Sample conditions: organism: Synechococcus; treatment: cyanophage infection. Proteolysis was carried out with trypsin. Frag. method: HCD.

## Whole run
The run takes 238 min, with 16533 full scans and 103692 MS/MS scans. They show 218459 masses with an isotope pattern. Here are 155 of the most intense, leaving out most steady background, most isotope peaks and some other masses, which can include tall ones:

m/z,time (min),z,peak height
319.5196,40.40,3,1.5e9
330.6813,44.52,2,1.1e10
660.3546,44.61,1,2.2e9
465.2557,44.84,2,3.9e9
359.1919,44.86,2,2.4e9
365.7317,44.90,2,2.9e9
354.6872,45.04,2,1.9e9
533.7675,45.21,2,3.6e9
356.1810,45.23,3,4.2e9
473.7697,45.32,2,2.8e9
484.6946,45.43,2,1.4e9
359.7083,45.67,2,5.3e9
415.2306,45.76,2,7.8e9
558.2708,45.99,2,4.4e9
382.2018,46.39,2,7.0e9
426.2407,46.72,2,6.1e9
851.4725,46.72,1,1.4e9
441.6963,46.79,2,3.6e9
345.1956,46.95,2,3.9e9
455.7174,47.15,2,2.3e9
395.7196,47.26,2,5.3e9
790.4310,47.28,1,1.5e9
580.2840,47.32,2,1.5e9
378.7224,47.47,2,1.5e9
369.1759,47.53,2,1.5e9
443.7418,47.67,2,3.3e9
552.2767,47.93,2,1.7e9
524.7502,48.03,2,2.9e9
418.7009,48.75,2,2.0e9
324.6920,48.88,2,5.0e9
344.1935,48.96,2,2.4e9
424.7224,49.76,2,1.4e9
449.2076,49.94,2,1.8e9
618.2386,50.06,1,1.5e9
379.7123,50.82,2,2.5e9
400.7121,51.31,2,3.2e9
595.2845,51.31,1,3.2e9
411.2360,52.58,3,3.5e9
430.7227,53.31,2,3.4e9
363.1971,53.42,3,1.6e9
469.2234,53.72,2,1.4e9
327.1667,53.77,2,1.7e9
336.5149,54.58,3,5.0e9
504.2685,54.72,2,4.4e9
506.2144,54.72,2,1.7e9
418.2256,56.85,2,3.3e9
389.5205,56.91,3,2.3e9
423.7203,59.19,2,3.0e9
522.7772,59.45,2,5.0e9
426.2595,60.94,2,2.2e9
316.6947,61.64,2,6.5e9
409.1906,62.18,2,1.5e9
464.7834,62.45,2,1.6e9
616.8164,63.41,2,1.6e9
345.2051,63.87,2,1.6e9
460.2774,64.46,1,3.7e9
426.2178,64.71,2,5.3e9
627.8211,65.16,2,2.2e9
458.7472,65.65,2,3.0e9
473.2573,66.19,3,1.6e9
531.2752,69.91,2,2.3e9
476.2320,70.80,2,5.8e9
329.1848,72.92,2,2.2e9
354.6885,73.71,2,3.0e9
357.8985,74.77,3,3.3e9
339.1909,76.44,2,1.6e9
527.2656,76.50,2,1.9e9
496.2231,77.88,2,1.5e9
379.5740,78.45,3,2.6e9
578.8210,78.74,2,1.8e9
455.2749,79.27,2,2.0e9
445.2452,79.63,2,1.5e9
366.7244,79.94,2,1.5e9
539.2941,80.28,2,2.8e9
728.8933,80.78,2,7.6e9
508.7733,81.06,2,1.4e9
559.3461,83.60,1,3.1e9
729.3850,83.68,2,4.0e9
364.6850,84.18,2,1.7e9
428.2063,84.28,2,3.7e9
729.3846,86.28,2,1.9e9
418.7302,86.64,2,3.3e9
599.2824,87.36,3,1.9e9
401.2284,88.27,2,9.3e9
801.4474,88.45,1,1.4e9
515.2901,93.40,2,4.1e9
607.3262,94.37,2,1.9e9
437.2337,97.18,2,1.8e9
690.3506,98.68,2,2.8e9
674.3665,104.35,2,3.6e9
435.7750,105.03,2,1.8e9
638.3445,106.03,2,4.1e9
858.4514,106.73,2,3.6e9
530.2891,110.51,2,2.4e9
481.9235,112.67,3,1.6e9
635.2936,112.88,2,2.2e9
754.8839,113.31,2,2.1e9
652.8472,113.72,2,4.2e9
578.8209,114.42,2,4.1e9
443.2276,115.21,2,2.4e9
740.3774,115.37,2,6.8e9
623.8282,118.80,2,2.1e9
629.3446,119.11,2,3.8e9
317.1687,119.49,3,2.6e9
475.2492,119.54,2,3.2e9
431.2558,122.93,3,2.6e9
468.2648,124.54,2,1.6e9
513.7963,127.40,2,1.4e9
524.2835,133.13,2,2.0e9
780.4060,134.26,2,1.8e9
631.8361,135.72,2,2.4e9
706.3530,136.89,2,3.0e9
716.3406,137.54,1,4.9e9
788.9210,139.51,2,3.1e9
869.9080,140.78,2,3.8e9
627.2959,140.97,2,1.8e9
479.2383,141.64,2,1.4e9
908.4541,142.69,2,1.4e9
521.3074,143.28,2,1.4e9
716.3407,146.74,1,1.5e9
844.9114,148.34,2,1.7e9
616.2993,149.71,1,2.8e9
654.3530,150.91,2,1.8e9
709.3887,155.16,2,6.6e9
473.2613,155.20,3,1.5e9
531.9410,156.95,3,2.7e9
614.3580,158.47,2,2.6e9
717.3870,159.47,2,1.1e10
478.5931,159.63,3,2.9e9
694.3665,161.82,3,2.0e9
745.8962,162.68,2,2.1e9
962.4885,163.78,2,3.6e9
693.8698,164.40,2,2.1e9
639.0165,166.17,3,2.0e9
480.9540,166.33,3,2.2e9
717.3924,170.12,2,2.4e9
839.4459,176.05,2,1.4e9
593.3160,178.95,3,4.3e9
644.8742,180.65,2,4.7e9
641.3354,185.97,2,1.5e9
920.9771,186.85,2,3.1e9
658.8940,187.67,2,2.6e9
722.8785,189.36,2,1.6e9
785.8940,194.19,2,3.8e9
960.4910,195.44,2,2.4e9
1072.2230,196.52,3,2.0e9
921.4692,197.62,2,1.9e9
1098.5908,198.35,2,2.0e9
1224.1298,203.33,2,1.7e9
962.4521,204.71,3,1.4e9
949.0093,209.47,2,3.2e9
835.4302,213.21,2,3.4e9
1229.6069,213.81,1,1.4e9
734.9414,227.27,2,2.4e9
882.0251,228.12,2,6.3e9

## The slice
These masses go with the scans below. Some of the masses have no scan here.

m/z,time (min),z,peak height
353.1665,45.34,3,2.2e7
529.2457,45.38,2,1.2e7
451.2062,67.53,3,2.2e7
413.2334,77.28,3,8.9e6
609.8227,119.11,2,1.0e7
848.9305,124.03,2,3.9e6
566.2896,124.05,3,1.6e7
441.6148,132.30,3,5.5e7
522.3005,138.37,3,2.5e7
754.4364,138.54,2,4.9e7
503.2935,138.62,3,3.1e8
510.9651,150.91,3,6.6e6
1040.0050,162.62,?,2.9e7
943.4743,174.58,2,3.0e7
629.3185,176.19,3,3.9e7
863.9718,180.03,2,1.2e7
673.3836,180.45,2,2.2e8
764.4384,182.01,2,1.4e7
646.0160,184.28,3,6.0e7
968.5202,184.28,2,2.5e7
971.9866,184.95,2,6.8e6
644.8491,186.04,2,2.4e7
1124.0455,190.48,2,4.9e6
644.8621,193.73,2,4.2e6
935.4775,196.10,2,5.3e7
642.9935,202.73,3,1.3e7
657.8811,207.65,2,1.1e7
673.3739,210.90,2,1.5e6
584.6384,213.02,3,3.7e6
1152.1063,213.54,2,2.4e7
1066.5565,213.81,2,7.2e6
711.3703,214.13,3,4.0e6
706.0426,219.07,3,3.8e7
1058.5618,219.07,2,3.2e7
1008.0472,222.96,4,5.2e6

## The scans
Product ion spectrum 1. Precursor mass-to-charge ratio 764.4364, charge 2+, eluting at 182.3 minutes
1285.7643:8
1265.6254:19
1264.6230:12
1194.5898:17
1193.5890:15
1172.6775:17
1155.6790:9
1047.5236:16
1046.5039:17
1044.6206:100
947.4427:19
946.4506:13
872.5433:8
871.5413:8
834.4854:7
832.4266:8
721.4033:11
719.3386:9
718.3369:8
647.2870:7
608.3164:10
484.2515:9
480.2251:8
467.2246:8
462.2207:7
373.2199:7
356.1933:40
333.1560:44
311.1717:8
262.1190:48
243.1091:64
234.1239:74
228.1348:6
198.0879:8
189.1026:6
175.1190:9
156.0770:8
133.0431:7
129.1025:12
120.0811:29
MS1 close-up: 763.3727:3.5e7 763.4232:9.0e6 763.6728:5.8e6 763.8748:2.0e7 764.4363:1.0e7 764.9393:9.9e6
Proposed sequence: [Carbamidomethyl]-ANLQPLLITGFQR - fair
Ions assigned:
ion	m/z
immonium F	120.08
y1	175.12
int(NL)	228.13
b2	243.11
int(GFQ)	333.16
b3	356.19
b4-NH3	467.22
b4	484.25
y5	608.32
y6	721.40
y7	834.49
y9	1044.62
y10	1172.68
y11	1285.76

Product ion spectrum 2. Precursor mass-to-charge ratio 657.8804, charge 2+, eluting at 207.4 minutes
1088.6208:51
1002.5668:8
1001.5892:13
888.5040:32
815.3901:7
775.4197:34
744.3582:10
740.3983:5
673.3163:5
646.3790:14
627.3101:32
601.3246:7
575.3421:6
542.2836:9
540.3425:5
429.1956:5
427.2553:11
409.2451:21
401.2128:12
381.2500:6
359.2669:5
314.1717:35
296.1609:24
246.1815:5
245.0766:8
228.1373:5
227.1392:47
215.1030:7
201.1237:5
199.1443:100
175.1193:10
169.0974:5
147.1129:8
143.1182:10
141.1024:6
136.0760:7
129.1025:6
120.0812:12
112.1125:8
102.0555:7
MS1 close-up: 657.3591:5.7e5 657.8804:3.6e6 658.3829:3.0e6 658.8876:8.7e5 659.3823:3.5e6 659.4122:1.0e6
Proposed sequence: [Delta:H(2)C(2)]-SLSLLEASELVK - fair
Ions assigned:
ion	m/z
immonium E	102.06
y1-H2O	129.10
y1	147.11
a2	199.14
int(LS)	201.12
b2	227.14
y2	246.18
b3-H2O	296.16
b3	314.17
y3	359.27
b4-H2O	409.25
b4	427.26
b5	540.34
y5	575.34
y6	646.38
y7	775.42
y8	888.50
y9	1001.59
y10	1088.62

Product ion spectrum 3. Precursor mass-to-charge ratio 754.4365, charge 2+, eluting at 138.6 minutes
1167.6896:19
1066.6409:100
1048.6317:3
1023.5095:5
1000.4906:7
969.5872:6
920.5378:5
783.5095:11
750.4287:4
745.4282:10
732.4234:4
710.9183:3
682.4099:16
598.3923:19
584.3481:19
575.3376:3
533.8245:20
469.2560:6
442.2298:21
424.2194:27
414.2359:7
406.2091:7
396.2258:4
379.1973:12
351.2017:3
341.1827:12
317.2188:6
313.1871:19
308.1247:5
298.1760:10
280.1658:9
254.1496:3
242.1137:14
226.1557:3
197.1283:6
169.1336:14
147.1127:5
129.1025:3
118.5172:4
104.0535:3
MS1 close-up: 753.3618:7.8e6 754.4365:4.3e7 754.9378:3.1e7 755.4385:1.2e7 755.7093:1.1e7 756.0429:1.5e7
Proposed sequence: SGPVTPWGKPALGLK - firm
Ions assigned:
ion	m/z
y1-H2O	129.10
y1	147.11
int(PV-CO)	169.13
int(PV)	197.13
int(KP)	226.16
b3	242.11
int(GPV)	254.15
int(PVT-H2O)	280.17
int(PVT)	298.18
a4	313.19
y3	317.22
b4	341.18
a5	414.24
b5-H2O	424.22
b5	442.23
int(PWGK)	469.26
y10²⁺	533.82
y11-H2O²⁺	575.34
y11²⁺	584.35
y6	598.39
y13²⁺	682.41
y14²⁺	710.92
precursor-H2O²⁺	745.43
y8	783.51
y9	969.59
y10	1066.64
y11	1167.69

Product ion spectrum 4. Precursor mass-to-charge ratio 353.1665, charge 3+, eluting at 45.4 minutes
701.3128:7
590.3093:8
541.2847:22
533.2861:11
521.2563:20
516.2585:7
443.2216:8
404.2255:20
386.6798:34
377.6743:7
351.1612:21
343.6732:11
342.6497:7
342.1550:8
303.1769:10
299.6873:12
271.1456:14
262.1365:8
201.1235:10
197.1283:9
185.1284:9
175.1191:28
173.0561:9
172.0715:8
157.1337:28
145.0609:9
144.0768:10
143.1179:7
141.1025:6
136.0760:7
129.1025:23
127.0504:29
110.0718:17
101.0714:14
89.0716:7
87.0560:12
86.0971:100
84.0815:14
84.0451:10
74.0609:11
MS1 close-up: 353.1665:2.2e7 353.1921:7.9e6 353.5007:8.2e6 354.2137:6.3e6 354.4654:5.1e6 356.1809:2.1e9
Proposed sequence: GDIAC[Carbamidomethyl]HTGAR - firm
Ions assigned:
ion	m/z
immonium T	74.06
immonium L/I	86.10
immonium H	110.07
a2	145.06
int(IA-CO)	157.13
b2	173.06
y1	175.12
int(IA)	185.13
y5²⁺	271.15
y3	303.18
y6-H2O²⁺	342.16
y6-NH3²⁺	342.65
y6²⁺	351.16
y7-H2O²⁺	377.67
y7²⁺	386.68
y4	404.23
y8²⁺	443.22
y5	541.28
y6	701.31

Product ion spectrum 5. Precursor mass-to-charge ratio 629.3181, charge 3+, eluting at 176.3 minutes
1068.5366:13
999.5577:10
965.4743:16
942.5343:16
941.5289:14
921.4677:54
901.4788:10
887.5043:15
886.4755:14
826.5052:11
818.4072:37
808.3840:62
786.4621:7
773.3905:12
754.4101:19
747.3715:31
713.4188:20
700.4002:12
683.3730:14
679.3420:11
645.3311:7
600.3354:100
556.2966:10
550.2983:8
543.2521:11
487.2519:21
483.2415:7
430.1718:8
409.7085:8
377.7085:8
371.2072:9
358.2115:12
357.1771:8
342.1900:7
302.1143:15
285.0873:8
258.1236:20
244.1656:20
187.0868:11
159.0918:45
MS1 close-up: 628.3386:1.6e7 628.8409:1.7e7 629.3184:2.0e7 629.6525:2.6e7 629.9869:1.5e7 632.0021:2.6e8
Proposed sequence: VLEHAEEIFAM[Oxidation]IENPK - firm
Ions assigned:
ion	m/z
y2	244.17
int(IEN)	357.18
y3	358.21
y7-CH4SO²⁺	377.71
y7²⁺	409.71
y8²⁺	483.24
y4	487.25
b5	550.30
y5	600.34
b6	679.34
y6-CH4SO	683.37
y6	747.37
y7-CH4SO	754.41
b7	808.38
y7	818.41
y8-CH4SO	901.48
b8	921.47
y8	965.47
b9	1068.54
Looks chimeric with: AWLLQQIDGGR [z=2] - b2 258.12, b3 371.21, y6 645.33, y7 773.39, y8 886.48, y9 999.56

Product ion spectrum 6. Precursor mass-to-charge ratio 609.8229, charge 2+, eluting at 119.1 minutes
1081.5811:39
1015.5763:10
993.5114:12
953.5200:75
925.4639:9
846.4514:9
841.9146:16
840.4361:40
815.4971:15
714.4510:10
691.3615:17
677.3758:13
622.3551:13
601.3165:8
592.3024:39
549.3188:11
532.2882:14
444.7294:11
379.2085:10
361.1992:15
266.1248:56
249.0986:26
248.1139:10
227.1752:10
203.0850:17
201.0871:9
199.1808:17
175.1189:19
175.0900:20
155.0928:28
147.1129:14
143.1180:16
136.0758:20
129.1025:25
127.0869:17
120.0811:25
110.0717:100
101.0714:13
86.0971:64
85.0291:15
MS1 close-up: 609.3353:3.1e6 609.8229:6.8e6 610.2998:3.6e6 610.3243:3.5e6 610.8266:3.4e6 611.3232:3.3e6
Proposed sequence: HQLYQFGLGR - firm
Ions assigned:
ion	m/z
immonium L/I	86.10
immonium Q	101.07
immonium H	110.07
immonium F	120.08
immonium Y	136.08
y1	175.12
b2-H2O	248.11
b2-NH3	249.10
b2	266.12
b3-H2O	361.20
b3	379.21
y5-NH3	532.29
y5	549.32
y6	677.38
y7	840.44
y8	953.52
y9	1081.58

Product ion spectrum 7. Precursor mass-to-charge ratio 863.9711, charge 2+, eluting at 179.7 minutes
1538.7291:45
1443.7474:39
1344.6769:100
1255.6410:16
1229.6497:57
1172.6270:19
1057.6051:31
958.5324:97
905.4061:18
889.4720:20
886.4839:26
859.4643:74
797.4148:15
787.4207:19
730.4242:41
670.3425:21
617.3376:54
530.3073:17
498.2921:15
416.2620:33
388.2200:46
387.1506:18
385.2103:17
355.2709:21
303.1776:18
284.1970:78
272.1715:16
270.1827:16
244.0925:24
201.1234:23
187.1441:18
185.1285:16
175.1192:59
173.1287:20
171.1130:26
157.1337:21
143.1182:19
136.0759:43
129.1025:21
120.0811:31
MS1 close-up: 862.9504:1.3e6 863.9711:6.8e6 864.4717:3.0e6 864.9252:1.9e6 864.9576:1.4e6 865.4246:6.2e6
Proposed sequence: IGIVDGDVVELSNLQR - firm
Ions assigned:
ion	m/z
a2	143.12
b2	171.11
int(LS-CO)	173.13
y1	175.12
int(LS)	201.12
int(GIV)	270.18
b3	284.20
y2	303.18
int(GIVD)	385.21
int(VDGD)	387.15
y3	416.26
b5	498.29
y4	530.31
y5	617.34
b7	670.34
y6	730.42
y7	859.46
y8	958.53
y9	1057.61
y10	1172.63
y11	1229.65
y12	1344.68
y13	1443.75

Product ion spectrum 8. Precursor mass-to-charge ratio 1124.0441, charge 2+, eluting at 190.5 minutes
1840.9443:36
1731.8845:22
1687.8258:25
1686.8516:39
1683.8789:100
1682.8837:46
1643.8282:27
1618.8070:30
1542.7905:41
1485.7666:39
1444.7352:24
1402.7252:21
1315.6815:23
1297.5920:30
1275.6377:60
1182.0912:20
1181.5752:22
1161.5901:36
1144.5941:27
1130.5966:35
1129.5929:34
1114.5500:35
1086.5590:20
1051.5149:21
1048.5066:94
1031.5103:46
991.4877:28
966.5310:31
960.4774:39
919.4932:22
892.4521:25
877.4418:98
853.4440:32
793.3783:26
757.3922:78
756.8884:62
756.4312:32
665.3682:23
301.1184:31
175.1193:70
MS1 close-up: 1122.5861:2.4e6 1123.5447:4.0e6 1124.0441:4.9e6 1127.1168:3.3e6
Proposed sequence: LMN[Deamidated]GADTGPINLGNPDEFTIR with an M+1 precursor - good
Ions assigned:
ion	m/z
y1	175.12
y5	665.37
y7	877.44
y8	991.49
y9	1048.51
precursor-H2O²⁺	1114.55
y10	1161.59
y11	1275.64
y13	1485.77
y14	1542.79
y15	1643.83

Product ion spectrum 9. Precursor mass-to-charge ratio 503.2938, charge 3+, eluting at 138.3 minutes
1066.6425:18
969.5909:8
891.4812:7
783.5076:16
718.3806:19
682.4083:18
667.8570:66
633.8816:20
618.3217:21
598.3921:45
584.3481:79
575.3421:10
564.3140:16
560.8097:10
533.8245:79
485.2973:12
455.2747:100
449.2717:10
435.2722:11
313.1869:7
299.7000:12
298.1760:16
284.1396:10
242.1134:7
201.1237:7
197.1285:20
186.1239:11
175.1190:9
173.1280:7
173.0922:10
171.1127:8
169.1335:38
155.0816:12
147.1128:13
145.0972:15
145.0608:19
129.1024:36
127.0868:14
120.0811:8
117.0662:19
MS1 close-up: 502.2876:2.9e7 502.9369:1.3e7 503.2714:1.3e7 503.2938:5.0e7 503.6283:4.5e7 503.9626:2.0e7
The same neutral mass as scan 3, in a different charge state and at about the same time. Shared peaks include that scan's y1, y6, y8, y9, y10, y10²⁺, y11²⁺ and y13²⁺.
Proposed sequence: SGPVTPWGKPALGLK - firm
Ions assigned:
ion	m/z
a2	117.07
int(GP-CO)	127.09
y1-H2O	129.10
b2	145.06
y1	147.11
int(GP)	155.08
int(PV-CO)	169.13
int(LG)	171.11
int(VT-CO)	173.13
int(GK)	186.12
int(PV)	197.13
int(VT)	201.12
b3	242.11
int(PW)	284.14
int(PVT)	298.18
y6²⁺	299.70
y13³⁺	455.27
y9²⁺	485.30
y10²⁺	533.82
y11-H2O²⁺	575.34
y11²⁺	584.35
y6	598.39
y12²⁺	633.88
y13²⁺	682.41
y8	783.51
y9	969.59
y10	1066.64

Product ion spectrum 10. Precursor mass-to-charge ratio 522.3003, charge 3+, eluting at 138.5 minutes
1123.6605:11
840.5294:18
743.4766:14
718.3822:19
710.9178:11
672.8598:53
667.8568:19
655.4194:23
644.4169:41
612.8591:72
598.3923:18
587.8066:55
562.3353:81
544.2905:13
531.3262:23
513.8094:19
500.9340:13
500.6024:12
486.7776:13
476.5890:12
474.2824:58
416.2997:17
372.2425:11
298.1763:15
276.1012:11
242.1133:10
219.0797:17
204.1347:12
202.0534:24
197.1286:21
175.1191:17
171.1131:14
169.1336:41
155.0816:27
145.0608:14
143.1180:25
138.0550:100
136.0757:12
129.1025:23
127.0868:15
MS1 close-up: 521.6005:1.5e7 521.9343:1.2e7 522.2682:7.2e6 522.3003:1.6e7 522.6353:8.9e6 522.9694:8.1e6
Against scan 9, this peptide measures about 57.02 Da heavier. Shared peaks include scan 9's b2, b3 and y6. Moved by the same mass, divided by the ion's charge: that scan's y8 to 840.53, y9²⁺ to 513.81, y10 to 1123.66, y10²⁺ to 562.34, y11²⁺ to 612.86.
Proposed sequence: SGPVTPWGK[Carbamidomethyl]PALGLK - tentative; alternatively SGPVTPWGKPALGLK[Carbamidomethyl] - speculative
Same sequence; the site is what is uncertain.
Ions assigned for the first candidate:
ion	m/z
y1-H2O	129.10
b2	145.06
b3	242.11
int(PVT)	298.18
y13³⁺	474.28
y9²⁺	513.81
y10²⁺	562.34
y6	598.39
y11²⁺	612.86
y13²⁺	710.92
y8	840.53
y10	1123.66

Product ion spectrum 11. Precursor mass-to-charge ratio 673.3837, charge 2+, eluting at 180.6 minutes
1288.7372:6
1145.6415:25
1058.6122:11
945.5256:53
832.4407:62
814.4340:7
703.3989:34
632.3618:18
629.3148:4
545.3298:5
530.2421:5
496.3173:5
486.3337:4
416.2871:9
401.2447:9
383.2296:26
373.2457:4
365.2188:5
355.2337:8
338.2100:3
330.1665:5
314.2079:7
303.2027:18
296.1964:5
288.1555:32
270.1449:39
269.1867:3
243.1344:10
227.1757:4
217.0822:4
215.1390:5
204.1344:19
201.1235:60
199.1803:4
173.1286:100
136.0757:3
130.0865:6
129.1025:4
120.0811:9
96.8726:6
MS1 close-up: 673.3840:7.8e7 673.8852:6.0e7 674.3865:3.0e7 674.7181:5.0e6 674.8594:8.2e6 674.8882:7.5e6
Proposed sequence: unidentified

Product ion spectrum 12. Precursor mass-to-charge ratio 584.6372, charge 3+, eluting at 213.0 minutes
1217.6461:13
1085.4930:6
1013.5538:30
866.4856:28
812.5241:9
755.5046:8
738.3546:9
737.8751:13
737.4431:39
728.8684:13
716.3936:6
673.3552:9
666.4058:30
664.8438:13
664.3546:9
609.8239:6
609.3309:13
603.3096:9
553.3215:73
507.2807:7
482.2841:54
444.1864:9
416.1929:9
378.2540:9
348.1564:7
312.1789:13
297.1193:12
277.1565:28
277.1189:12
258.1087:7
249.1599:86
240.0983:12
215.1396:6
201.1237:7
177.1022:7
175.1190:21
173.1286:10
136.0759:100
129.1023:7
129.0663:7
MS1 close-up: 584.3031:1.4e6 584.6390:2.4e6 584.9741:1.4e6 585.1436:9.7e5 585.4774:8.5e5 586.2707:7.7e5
Proposed sequence: YLEQGFFEALAGLHR with an M+1 precursor - firm
Ions assigned:
ion	m/z
int(AG)	129.07
immonium Y	136.08
y1	175.12
int(EQ-H2O)	240.10
a2	249.16
int(EQ)	258.11
int(FE)	277.12
b2	277.16
y2	312.18
int(FEA)	348.16
y4	482.28
y9²⁺	507.28
y5	553.32
y11²⁺	609.33
y12-H2O²⁺	664.35
y12-NH3²⁺	664.84
y6	666.41
y12²⁺	673.36
y13-H2O²⁺	728.87
y7	737.44
y13²⁺	737.88
y8	866.49
y9	1013.55
b9	1085.49
y11	1217.65

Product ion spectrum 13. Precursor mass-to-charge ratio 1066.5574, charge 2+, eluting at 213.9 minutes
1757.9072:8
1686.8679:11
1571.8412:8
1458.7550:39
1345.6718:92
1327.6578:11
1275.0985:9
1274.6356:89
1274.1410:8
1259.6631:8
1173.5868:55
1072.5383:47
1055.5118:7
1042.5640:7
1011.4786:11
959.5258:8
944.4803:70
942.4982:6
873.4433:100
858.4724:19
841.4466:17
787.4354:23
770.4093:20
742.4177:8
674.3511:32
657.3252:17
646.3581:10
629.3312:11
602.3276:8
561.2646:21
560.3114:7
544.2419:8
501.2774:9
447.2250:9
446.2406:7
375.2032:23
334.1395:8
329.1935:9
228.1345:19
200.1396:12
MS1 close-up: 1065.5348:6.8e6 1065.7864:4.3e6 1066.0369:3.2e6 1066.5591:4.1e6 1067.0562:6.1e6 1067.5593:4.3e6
Proposed sequence: NLFADLLATTQAP[Oxidation]SATATGPR - fair
Ions assigned:
ion	m/z
a2	200.14
b2	228.13
y3	329.19
int(FAD)	334.14
b3	375.20
b4	446.24
int(LFAD)	447.23
y5	501.28
b5-NH3	544.24
b5	561.26
y6	602.33
a6	646.36
b6-NH3	657.33
b6	674.35
b7-NH3	770.41
b7	787.44
b8-NH3	841.45
b8	858.47
y9	873.44
b9-NH3	942.50
y10	944.48
b9	959.53
b10-H2O	1042.56
y11-NH3	1055.51
y11	1072.54
y12	1173.59
b12	1259.66
y13	1274.64
y14-H2O	1327.66
y14	1345.67
y15	1458.76
y16	1571.84
y17	1686.87
y18	1757.91

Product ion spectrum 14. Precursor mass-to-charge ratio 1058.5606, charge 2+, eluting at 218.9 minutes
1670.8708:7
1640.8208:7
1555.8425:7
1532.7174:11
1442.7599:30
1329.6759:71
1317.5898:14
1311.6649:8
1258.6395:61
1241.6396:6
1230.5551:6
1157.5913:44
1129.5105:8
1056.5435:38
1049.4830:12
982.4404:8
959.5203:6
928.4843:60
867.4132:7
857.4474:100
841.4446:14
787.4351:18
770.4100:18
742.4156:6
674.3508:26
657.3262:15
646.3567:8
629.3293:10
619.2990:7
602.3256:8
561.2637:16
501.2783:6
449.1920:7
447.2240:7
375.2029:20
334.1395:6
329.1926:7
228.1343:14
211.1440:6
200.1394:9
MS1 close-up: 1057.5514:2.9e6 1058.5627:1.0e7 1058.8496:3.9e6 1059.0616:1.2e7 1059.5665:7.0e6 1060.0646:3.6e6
Proposed sequence: NLFADLLATTQAPSATATGPR - firm
Ions assigned:
ion	m/z
a2	200.14
b2	228.13
y3	329.19
int(FAD)	334.14
b3	375.20
int(LFAD)	447.22
y5	501.28
b5	561.26
y6	602.33
a6	646.36
b6-NH3	657.33
b6	674.35
b7-NH3	770.41
b7	787.44
b8-NH3	841.44
y9	857.45
y10	928.48
b9	959.52
y11	1056.54
y12	1157.59
y13	1258.64
y14-H2O	1311.66
y14	1329.68
y15	1442.76
y16	1555.84
y17	1670.87

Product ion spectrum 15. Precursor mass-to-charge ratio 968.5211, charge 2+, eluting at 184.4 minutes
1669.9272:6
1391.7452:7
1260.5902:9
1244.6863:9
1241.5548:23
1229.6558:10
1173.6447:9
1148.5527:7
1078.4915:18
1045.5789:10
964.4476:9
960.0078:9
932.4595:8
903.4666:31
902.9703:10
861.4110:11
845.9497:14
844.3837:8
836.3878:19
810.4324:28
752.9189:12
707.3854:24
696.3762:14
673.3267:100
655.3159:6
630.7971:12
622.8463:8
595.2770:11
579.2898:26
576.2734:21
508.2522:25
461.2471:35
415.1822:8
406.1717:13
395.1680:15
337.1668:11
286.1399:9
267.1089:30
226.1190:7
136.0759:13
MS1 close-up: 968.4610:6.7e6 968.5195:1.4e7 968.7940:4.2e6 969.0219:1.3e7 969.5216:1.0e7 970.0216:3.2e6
Proposed sequence: HEGAIAKPQLQAFLDANL - firm
Ions assigned:
ion	m/z
int(PQ)	226.12
b2	267.11
b4	395.17
y4-NH3	415.18
b5	508.25
b6	579.29
b12²⁺	622.85
b13²⁺	696.38
b7	707.39
b14²⁺	752.92
b15²⁺	810.43
b16²⁺	845.95
b17²⁺	902.97
precursor-NH3²⁺	960.01
b10	1045.58
b11	1173.64
y11	1229.66
b12	1244.69
b13	1391.75
y16	1669.93

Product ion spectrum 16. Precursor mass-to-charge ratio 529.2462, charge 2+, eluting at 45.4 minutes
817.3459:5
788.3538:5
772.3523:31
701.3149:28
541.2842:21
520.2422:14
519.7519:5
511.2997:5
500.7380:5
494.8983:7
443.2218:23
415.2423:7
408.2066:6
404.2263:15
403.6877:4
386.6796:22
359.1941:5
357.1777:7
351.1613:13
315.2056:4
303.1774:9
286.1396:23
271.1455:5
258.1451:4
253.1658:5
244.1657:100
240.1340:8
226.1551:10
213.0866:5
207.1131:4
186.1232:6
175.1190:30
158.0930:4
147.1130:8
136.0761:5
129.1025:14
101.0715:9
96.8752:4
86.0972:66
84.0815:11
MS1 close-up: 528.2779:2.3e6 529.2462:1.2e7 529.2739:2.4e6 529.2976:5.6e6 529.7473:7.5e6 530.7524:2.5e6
The same neutral mass as scan 4, in a different charge state and at about the same time. Shared peaks include that scan's y3, y4, y5, y5²⁺, y6, y6²⁺, y7²⁺ and y8²⁺.
Proposed sequence: GDIAC[Carbamidomethyl]HTGAR - firm
Ions assigned:
ion	m/z
immonium L/I	86.10
y1-NH3	158.09
y1	175.12
a3	258.15
y5²⁺	271.15
b3	286.14
y3	303.18
y6²⁺	351.16
b4	357.18
y7²⁺	386.68
y4	404.23
y8²⁺	443.22
y9²⁺	500.74
precursor-H2O²⁺	520.24
y5	541.28
y6	701.31
y7	772.35

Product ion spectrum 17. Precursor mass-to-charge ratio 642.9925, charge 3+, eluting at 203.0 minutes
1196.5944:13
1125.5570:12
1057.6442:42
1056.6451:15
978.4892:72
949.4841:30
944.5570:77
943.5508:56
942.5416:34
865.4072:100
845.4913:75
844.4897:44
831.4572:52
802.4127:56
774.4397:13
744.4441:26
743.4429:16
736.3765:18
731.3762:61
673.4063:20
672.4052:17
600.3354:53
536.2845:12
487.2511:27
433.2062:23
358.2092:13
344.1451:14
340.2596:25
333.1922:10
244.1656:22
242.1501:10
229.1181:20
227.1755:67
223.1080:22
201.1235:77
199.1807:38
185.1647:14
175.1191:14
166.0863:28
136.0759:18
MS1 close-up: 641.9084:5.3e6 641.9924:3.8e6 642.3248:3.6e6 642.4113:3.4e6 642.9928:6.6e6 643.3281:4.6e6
Proposed sequence: VLEH[Carbamidomethyl]AEEIFAMIENPK - tentative; alternatively [Carbamidomethyl]-VLEHAEEIFAMIENPK - speculative; alternatively VLE[Carbamidomethyl]HAEEIFAMIENPK - speculative
Same sequence; the site is what is uncertain.
Ions assigned for the first candidate:
ion	m/z
a2	185.16
y2	244.17
y3	358.21
b7²⁺	433.21
y4	487.25
b4	536.28
y5	600.34
y6	731.38
y7	802.41
b7	865.41
y8	949.48
b8	978.49
b9	1125.56
b10	1196.59

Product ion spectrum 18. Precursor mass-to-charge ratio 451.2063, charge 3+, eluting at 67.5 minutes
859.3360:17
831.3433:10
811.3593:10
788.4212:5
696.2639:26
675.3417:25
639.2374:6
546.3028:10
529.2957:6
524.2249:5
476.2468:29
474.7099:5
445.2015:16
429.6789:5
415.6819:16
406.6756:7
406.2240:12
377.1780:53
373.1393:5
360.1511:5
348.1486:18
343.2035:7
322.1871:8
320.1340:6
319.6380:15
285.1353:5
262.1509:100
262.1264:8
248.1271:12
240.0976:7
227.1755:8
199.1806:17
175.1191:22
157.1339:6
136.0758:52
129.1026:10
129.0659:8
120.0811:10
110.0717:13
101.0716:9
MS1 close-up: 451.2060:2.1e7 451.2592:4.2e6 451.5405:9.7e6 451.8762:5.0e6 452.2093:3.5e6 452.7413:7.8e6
Proposed sequence: QQFHDGYVN[Deamidated]SR - firm
Ions assigned:
ion	m/z
a1	101.07
immonium H	110.07
immonium F	120.08
immonium Y	136.08
y1	175.12
b2-NH3	240.10
b4-H2O²⁺	262.13
y2	262.15
int(FH)	285.14
b5-H2O²⁺	319.64
b6-H2O²⁺	348.15
y3-NH3	360.15
y3	377.18
b7-H2O²⁺	429.68
precursor-H2O³⁺	445.20
y8²⁺	474.71
y4	476.25
b4-NH3	524.22
y7	811.36
b7-NH3	859.34

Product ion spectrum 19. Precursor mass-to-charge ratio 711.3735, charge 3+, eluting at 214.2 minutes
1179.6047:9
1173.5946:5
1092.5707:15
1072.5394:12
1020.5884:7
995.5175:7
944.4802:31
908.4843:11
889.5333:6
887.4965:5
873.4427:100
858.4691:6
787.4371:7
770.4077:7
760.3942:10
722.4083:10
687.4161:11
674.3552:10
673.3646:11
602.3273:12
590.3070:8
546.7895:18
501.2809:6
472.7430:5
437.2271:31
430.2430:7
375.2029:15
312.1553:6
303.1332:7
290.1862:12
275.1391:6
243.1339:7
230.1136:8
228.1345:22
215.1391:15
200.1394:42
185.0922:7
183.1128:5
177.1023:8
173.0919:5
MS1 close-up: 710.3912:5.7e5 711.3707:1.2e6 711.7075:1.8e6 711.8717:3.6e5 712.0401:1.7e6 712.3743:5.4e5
Compared with scan 14, the neutral mass is about 15.99 Da heavier. Recurring here: scan 14's b2, b3, b6, b7, y5 and y6. Moved by the same mass: that scan's y9 to 873.44, y10 to 944.48, y11 to 1072.54, y12 to 1173.59.
Proposed sequence: NLFADLLATTQAP[Oxidation]SATATGPR - good
Ions assigned:
ion	m/z
int(AT)	173.09
int(AP[Oxidation])	185.09
a2	200.14
b2	228.13
int(TQ)	230.11
b3	375.20
y4	430.24
y9²⁺	437.23
y10²⁺	472.74
y5	501.28
y6	602.33
y7	673.36
b6	674.36
y8	760.39
b7-NH3	770.41
b7	787.44
b8	858.47
y9	873.44
y10	944.48
y11	1072.54
y12	1173.59

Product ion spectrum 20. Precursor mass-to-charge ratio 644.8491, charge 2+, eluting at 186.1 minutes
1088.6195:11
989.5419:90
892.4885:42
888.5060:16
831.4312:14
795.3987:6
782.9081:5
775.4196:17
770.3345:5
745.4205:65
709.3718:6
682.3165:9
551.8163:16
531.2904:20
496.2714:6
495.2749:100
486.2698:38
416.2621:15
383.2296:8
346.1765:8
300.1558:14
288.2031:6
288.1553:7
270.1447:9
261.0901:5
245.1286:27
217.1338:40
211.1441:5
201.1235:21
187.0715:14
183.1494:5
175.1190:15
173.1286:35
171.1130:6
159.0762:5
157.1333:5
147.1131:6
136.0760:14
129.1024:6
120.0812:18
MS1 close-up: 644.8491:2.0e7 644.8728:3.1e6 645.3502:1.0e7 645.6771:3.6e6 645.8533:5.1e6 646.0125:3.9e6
Proposed sequence: ADLPFTLDQLR - firm
Ions assigned:
ion	m/z
immonium F	120.08
a2	159.08
y1	175.12
int(LP-CO)	183.15
b2	187.07
int(LP)	211.14
int(PF-CO)	217.13
int(PF)	245.13
y2	288.20
b3	300.16
int(PFT)	346.18
y3	416.26
y8-H2O²⁺	486.27
y8²⁺	495.27
y4	531.29
y9²⁺	551.82
y6	745.42
y7	892.49
y8	989.54
Looks chimeric with: SLSLLEASELVK [z=2] - y1 147.11, b2 201.12, b3 288.16, y7 775.42, y8 888.51, y10 1088.62

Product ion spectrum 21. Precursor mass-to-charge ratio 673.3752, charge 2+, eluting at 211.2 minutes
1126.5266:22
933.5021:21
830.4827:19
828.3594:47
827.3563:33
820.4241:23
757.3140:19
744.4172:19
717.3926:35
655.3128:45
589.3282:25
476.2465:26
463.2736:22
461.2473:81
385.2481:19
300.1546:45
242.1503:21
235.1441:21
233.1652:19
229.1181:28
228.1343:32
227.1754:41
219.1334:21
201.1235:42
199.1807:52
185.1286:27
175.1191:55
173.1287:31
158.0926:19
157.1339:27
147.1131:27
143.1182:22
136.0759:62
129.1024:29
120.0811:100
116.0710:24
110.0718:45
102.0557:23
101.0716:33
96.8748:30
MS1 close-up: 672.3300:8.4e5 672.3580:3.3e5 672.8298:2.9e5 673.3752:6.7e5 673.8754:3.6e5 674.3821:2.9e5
Proposed sequence: IN[Deamidated]ALLELDPLHP - firm
Ions assigned:
ion	m/z
immonium E	102.06
immonium H	110.07
y1	116.07
a2	201.12
b2	229.12
b3	300.15
y4	463.27
y7	820.42
y8	933.50

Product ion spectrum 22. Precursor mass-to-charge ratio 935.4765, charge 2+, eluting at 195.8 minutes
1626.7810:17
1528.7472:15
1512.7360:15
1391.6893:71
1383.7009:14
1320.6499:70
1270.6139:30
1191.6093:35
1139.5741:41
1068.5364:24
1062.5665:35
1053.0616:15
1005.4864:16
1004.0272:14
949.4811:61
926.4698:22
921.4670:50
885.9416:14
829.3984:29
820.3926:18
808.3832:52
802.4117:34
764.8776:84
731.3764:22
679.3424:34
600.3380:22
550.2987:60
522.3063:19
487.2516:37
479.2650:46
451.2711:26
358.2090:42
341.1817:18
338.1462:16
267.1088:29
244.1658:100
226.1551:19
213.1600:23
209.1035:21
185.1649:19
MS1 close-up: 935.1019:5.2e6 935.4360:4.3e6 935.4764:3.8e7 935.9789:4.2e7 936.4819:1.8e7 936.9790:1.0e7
Compared with scan 5, this peptide measures about 15.99 Da lighter. Shared peaks include scan 5's b6, b7, b8, b9, y2, y3, y4 and y5. Shifted by that mass: that scan's y6 to 731.38, y7 to 802.41, y8 to 949.48.
Proposed sequence: VLEHAEEIFAMIENPK - firm
Ions assigned:
ion	m/z
a2	185.16
int(HA)	209.10
b2	213.16
y2-H2O	226.16
y2	244.17
int(EH)	267.11
int(EHA)	338.15
y3-NH3	341.18
y3	358.21
b4	479.27
y4	487.25
a5	522.31
b5	550.30
y5	600.34
b6	679.34
y6	731.38
y13²⁺	764.88
y7	802.41
b7	808.38
y14-H2O²⁺	820.39
y14²⁺	829.40
y15²⁺	885.94
b8	921.47
precursor-H2O²⁺	926.47
y8	949.48
y9	1062.57
b9	1068.54
b10	1139.57
y10	1191.61
b11	1270.61
y11	1320.65
b12	1383.70
y12	1391.69
b13	1512.74
y13	1528.75
b14	1626.78

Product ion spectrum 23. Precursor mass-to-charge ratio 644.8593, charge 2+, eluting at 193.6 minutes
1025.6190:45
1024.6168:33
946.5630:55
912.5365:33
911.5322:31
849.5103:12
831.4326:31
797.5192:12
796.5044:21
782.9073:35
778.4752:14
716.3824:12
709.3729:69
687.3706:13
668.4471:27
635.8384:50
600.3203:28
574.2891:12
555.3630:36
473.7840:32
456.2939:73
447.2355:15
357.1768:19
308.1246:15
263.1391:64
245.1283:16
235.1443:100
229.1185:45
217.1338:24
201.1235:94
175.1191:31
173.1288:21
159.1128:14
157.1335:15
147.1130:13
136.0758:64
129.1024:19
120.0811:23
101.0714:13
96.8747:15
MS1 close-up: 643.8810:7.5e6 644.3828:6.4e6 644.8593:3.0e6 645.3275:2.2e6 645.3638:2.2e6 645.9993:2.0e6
Proposed sequence: DLNPAYELLLK - firm
Ions assigned:
ion	m/z
y1-H2O	129.10
immonium Y	136.08
y1	147.11
a2	201.12
b2	229.12
y8²⁺	473.78
int(PAYEL)	574.29
int(PAYELL)	687.37
y6	778.48
y7	849.51
y8	946.56
Looks chimeric with: YVLDQLVPALR [z=2] - y1 175.12, b2 263.14, y4 456.29, y5 555.36, y6 668.45, y7 796.50, y8 911.53, y9 1024.62

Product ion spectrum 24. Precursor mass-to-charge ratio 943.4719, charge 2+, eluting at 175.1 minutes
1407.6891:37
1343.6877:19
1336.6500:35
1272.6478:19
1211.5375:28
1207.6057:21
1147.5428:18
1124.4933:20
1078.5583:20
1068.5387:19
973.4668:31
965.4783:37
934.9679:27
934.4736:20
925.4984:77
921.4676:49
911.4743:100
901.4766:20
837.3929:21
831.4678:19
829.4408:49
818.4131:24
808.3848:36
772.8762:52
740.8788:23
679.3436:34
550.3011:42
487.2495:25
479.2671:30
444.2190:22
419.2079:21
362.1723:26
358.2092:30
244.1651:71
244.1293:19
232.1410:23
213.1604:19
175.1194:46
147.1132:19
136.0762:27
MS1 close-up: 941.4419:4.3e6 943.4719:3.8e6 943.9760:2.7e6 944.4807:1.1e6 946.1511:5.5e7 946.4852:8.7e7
Same neutral mass as scan 5, at another charge. Recurring here: that scan's b7, b8, b9, y2, y3, y4, y7 and y8.
Proposed sequence: VLEHAEEIFAM[Oxidation]IENPK - firm
Ions assigned:
ion	m/z
y1	147.11
b2	213.16
y2	244.17
y3	358.21
b4	479.27
y4	487.25
b5	550.30
b6	679.34
y13-CH4SO²⁺	740.88
y13²⁺	772.88
b7	808.38
y7	818.41
y14²⁺	837.39
y8-CH4SO	901.48
precursor-CH4SO²⁺	911.47
b8	921.47
precursor-H2O²⁺	934.47
precursor-NH3²⁺	934.97
y8	965.48
b9	1068.54
y9	1078.56
y10	1207.61
y11-CH4SO	1272.65
y11	1336.65
y12-CH4SO	1343.69
y12	1407.69

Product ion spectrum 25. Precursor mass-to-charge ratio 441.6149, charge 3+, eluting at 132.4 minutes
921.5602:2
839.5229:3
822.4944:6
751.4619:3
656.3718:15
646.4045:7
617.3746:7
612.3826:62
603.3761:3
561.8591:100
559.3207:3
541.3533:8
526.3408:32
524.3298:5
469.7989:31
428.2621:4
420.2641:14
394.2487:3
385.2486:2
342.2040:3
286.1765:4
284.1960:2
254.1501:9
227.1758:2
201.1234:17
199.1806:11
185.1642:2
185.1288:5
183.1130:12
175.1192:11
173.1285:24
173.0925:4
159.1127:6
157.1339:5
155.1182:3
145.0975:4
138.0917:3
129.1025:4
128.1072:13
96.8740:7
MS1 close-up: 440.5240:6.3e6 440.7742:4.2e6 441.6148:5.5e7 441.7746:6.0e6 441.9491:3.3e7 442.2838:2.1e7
Proposed sequence: VTALVANLPIRR - firm
Ions assigned:
ion	m/z
int(TA-CO)	145.10
int(AL-CO)	157.13
int(TA)	173.09
a2	173.13
y1	175.12
b2-H2O	183.11
int(AL)	185.13
b2	201.12
b3-H2O	254.15
int(ALV)	284.20
int(TAL)	286.18
b4	385.25
y7²⁺	420.26
y8²⁺	469.80
y4-NH3	524.33
y9²⁺	526.34
y4	541.35
y10²⁺	561.86
y11-H2O²⁺	603.38
y11²⁺	612.38
y6-NH3	751.46
y7-NH3	822.49
y7	839.52
y8-NH3	921.56

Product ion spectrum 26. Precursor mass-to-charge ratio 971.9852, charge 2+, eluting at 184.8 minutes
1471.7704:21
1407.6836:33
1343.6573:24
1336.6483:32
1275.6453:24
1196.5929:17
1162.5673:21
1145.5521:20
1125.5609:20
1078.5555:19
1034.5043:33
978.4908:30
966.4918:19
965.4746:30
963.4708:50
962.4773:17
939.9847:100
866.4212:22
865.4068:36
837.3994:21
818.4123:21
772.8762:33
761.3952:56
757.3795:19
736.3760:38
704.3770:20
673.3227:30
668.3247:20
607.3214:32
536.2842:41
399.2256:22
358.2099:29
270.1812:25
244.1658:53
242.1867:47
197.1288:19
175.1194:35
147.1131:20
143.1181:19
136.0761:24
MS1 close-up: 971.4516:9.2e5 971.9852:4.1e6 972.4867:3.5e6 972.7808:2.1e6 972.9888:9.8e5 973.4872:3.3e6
Relative to scan 5, the neutral mass is about 57.02 Da heavier. Recurring here: scan 5's y2, y3, y7 and y8. Moved by the same mass: that scan's b5 to 607.32, b7 to 865.41, b8 to 978.49, b9 to 1125.56.
Proposed sequence: [Carbamidomethyl]-VLEHAEEIFAM[Oxidation]IENPK - fair
Ions assigned:
ion	m/z
y1	147.11
a2	242.19
y2	244.17
b2	270.18
y3	358.21
b3	399.23
b4	536.28
b5	607.32
y13²⁺	772.88
y7	818.41
y14²⁺	837.40
b7	865.41
precursor-CH4SO²⁺	939.98
precursor-NH3²⁺	963.47
y8	965.47
b8	978.49
y9	1078.56
b9	1125.56
b10	1196.59
y11	1336.65
y12	1407.68

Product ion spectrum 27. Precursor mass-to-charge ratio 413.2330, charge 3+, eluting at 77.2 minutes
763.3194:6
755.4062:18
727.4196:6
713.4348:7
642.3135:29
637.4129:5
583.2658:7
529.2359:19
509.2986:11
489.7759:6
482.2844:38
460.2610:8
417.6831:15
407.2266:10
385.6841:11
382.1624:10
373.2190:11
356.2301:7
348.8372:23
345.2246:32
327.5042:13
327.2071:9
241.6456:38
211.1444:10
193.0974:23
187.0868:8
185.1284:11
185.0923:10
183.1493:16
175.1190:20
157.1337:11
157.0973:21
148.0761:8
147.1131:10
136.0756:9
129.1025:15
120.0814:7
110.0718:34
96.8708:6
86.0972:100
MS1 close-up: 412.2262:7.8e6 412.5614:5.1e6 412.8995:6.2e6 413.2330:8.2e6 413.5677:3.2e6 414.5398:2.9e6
Proposed sequence: NREELIHGLR with an M+1 precursor - firm
Ions assigned:
ion	m/z
immonium L/I	86.10
immonium H	110.07
y1	175.12
y4²⁺	241.65
y3	345.22
precursor-NH3³⁺	407.23
y4	482.28
b4	529.24
b5	642.31
b6	755.41

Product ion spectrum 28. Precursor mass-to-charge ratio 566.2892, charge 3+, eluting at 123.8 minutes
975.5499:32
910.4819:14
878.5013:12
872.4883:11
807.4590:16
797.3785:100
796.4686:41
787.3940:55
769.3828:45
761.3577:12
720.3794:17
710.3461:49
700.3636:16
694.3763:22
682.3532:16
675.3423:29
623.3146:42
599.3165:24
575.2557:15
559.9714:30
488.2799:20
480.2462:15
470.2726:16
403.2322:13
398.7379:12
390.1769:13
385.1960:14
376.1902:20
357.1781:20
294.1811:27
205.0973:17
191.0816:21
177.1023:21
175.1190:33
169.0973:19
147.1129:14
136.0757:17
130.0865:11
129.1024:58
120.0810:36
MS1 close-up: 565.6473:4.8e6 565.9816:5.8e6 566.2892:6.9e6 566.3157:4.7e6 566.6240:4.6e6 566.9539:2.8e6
Proposed sequence: RAELETSISSGYLDR - firm
Ions assigned:
ion	m/z
immonium Y	136.08
y1	175.12
b7-H2O²⁺	385.20
y3	403.23
b4	470.27
b5	599.32
y5	623.31
b6-H2O	682.35
b6	700.36
y6	710.35
b7-H2O	769.38
b7	787.39
y7	797.38

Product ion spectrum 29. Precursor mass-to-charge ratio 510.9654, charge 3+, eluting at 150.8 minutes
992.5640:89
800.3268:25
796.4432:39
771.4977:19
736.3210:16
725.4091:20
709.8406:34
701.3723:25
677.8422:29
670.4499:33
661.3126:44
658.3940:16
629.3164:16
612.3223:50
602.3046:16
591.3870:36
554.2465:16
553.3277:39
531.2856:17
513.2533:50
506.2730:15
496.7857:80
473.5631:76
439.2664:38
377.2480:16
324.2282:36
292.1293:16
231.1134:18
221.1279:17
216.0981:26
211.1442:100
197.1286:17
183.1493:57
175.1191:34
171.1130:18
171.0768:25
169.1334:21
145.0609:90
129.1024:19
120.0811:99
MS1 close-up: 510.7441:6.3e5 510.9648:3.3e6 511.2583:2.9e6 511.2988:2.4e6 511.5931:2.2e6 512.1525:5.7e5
Proposed sequence: SGAPLLPVAIVNSHR - firm
Ions assigned:
ion	m/z
b2	145.06
y1	175.12
b3	216.10
int(PLL)	324.23
y12³⁺	439.27
y9²⁺	496.79
y4	513.25
y10²⁺	553.33
int(PLLPVA)	591.39
y5	612.32
y12²⁺	658.39
y6	725.41
y7	796.44
y9	992.56

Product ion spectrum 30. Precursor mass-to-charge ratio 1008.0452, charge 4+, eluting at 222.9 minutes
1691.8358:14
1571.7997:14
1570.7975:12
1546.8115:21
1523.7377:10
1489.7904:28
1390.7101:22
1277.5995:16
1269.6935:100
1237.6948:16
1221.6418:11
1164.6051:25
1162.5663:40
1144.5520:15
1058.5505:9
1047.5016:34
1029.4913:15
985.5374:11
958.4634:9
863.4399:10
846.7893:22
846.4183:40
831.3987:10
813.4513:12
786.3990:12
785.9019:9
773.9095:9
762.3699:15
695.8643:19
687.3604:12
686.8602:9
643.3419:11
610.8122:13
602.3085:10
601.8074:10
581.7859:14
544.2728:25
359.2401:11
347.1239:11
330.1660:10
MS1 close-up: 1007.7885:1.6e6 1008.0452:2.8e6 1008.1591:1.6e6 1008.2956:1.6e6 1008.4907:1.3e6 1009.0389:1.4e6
Proposed sequence: VLN[Deamidated]GLKETYNSLGVPIGATVQAIQAM[Oxidation]KEVTAGLVGPDAGK with an M+2 precursor - tentative; alternatively VLNGLKETYN[Deamidated]SLGVPIGATVQAIQAM[Oxidation]KEVTAGLVGPDAGK with an M+2 precursor - speculative
Ions assigned for the first candidate:
ion	m/z
int(EVT)	330.17
y6	544.27
b11-H2O²⁺	601.81
b11-NH3²⁺	602.31
b11²⁺	610.81
y7	643.34
b13-H2O²⁺	686.86
b13-NH3²⁺	687.36
b13²⁺	695.86
y9	813.45
y26³⁺	846.79
y11	985.54
y24²⁺	1164.61
y26²⁺	1269.69
b13	1390.71
b14	1489.79

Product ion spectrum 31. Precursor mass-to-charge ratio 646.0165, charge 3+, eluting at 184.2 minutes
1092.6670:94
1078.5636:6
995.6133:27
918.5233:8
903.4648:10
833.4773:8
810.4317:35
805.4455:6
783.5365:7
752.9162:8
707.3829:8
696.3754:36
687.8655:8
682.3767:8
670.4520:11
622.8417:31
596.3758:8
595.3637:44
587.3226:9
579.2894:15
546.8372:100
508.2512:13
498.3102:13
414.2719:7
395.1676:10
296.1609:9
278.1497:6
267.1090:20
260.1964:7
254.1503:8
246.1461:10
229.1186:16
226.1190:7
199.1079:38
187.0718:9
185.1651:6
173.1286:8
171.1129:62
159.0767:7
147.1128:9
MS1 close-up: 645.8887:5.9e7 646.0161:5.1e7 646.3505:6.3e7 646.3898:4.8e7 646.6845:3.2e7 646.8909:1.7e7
The same neutral mass as scan 15, at another charge and at about the same time. Shared peaks include scan 15's b4, b5, b6, b7, b12²⁺, b13²⁺, b14²⁺ and b15²⁺.
Proposed sequence: HEGAIAKPQLQAFLDANL - firm
Ions assigned:
ion	m/z
y2-NH3	229.12
y2	246.15
b2	267.11
b4	395.17
b5	508.25
b6	579.29
b11²⁺	587.32
b12²⁺	622.84
b13-NH3²⁺	687.87
b13²⁺	696.38
b7	707.38
b14²⁺	752.92
b15²⁺	810.43
Looks chimeric with: TPPPDLPSLLLK [z=2] - y1 147.11, b2 199.11, y2 260.20, b3 296.16, y6 670.45, y7 783.54, y9 995.61, y10 1092.67

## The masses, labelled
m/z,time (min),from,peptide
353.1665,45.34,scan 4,GDIAC[Carbamidomethyl]HTGAR
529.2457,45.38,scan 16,GDIAC[Carbamidomethyl]HTGAR
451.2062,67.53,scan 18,QQFHDGYVN[Deamidated]SR
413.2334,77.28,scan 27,NREELIHGLR with an M+1 precursor
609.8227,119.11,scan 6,HQLYQFGLGR
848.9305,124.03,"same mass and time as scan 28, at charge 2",RAELETSISSGYLDR
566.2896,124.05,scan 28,RAELETSISSGYLDR
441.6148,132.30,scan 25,VTALVANLPIRR
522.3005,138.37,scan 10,SGPVTPWGK[Carbamidomethyl]PALGLK (uncertain)
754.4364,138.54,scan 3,SGPVTPWGKPALGLK
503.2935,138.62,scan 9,SGPVTPWGKPALGLK
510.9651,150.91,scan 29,SGAPLLPVAIVNSHR
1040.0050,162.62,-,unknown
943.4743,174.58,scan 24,VLEHAEEIFAM[Oxidation]IENPK
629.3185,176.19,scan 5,VLEHAEEIFAM[Oxidation]IENPK
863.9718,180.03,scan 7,IGIVDGDVVELSNLQR
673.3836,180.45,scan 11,unknown
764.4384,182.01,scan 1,[Carbamidomethyl]-ANLQPLLITGFQR (uncertain)
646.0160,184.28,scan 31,HEGAIAKPQLQAFLDANL
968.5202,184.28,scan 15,HEGAIAKPQLQAFLDANL
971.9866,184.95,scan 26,[Carbamidomethyl]-VLEHAEEIFAM[Oxidation]IENPK (uncertain)
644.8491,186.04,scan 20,ADLPFTLDQLR
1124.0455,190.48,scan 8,LMN[Deamidated]GADTGPINLGNPDEFTIR with an M+1 precursor
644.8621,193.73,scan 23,DLNPAYELLLK
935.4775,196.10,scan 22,VLEHAEEIFAMIENPK
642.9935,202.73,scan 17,VLEH[Carbamidomethyl]AEEIFAMIENPK (only a guess)
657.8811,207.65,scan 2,[Delta:H(2)C(2)]-SLSLLEASELVK (uncertain)
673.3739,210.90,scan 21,IN[Deamidated]ALLELDPLHP
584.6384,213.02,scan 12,YLEQGFFEALAGLHR with an M+1 precursor
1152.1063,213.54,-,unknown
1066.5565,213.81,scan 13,NLFADLLATTQAP[Oxidation]SATATGPR (uncertain)
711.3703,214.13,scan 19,NLFADLLATTQAP[Oxidation]SATATGPR
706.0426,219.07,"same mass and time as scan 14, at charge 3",NLFADLLATTQAPSATATGPR
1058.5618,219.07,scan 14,NLFADLLATTQAPSATATGPR
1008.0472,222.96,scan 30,VLN[Deamidated]GLKETYNSLGVPIGATVQAIQAM[Oxidation]KEVTAGLVGPDAGK with an M+2 precursor (uncertain)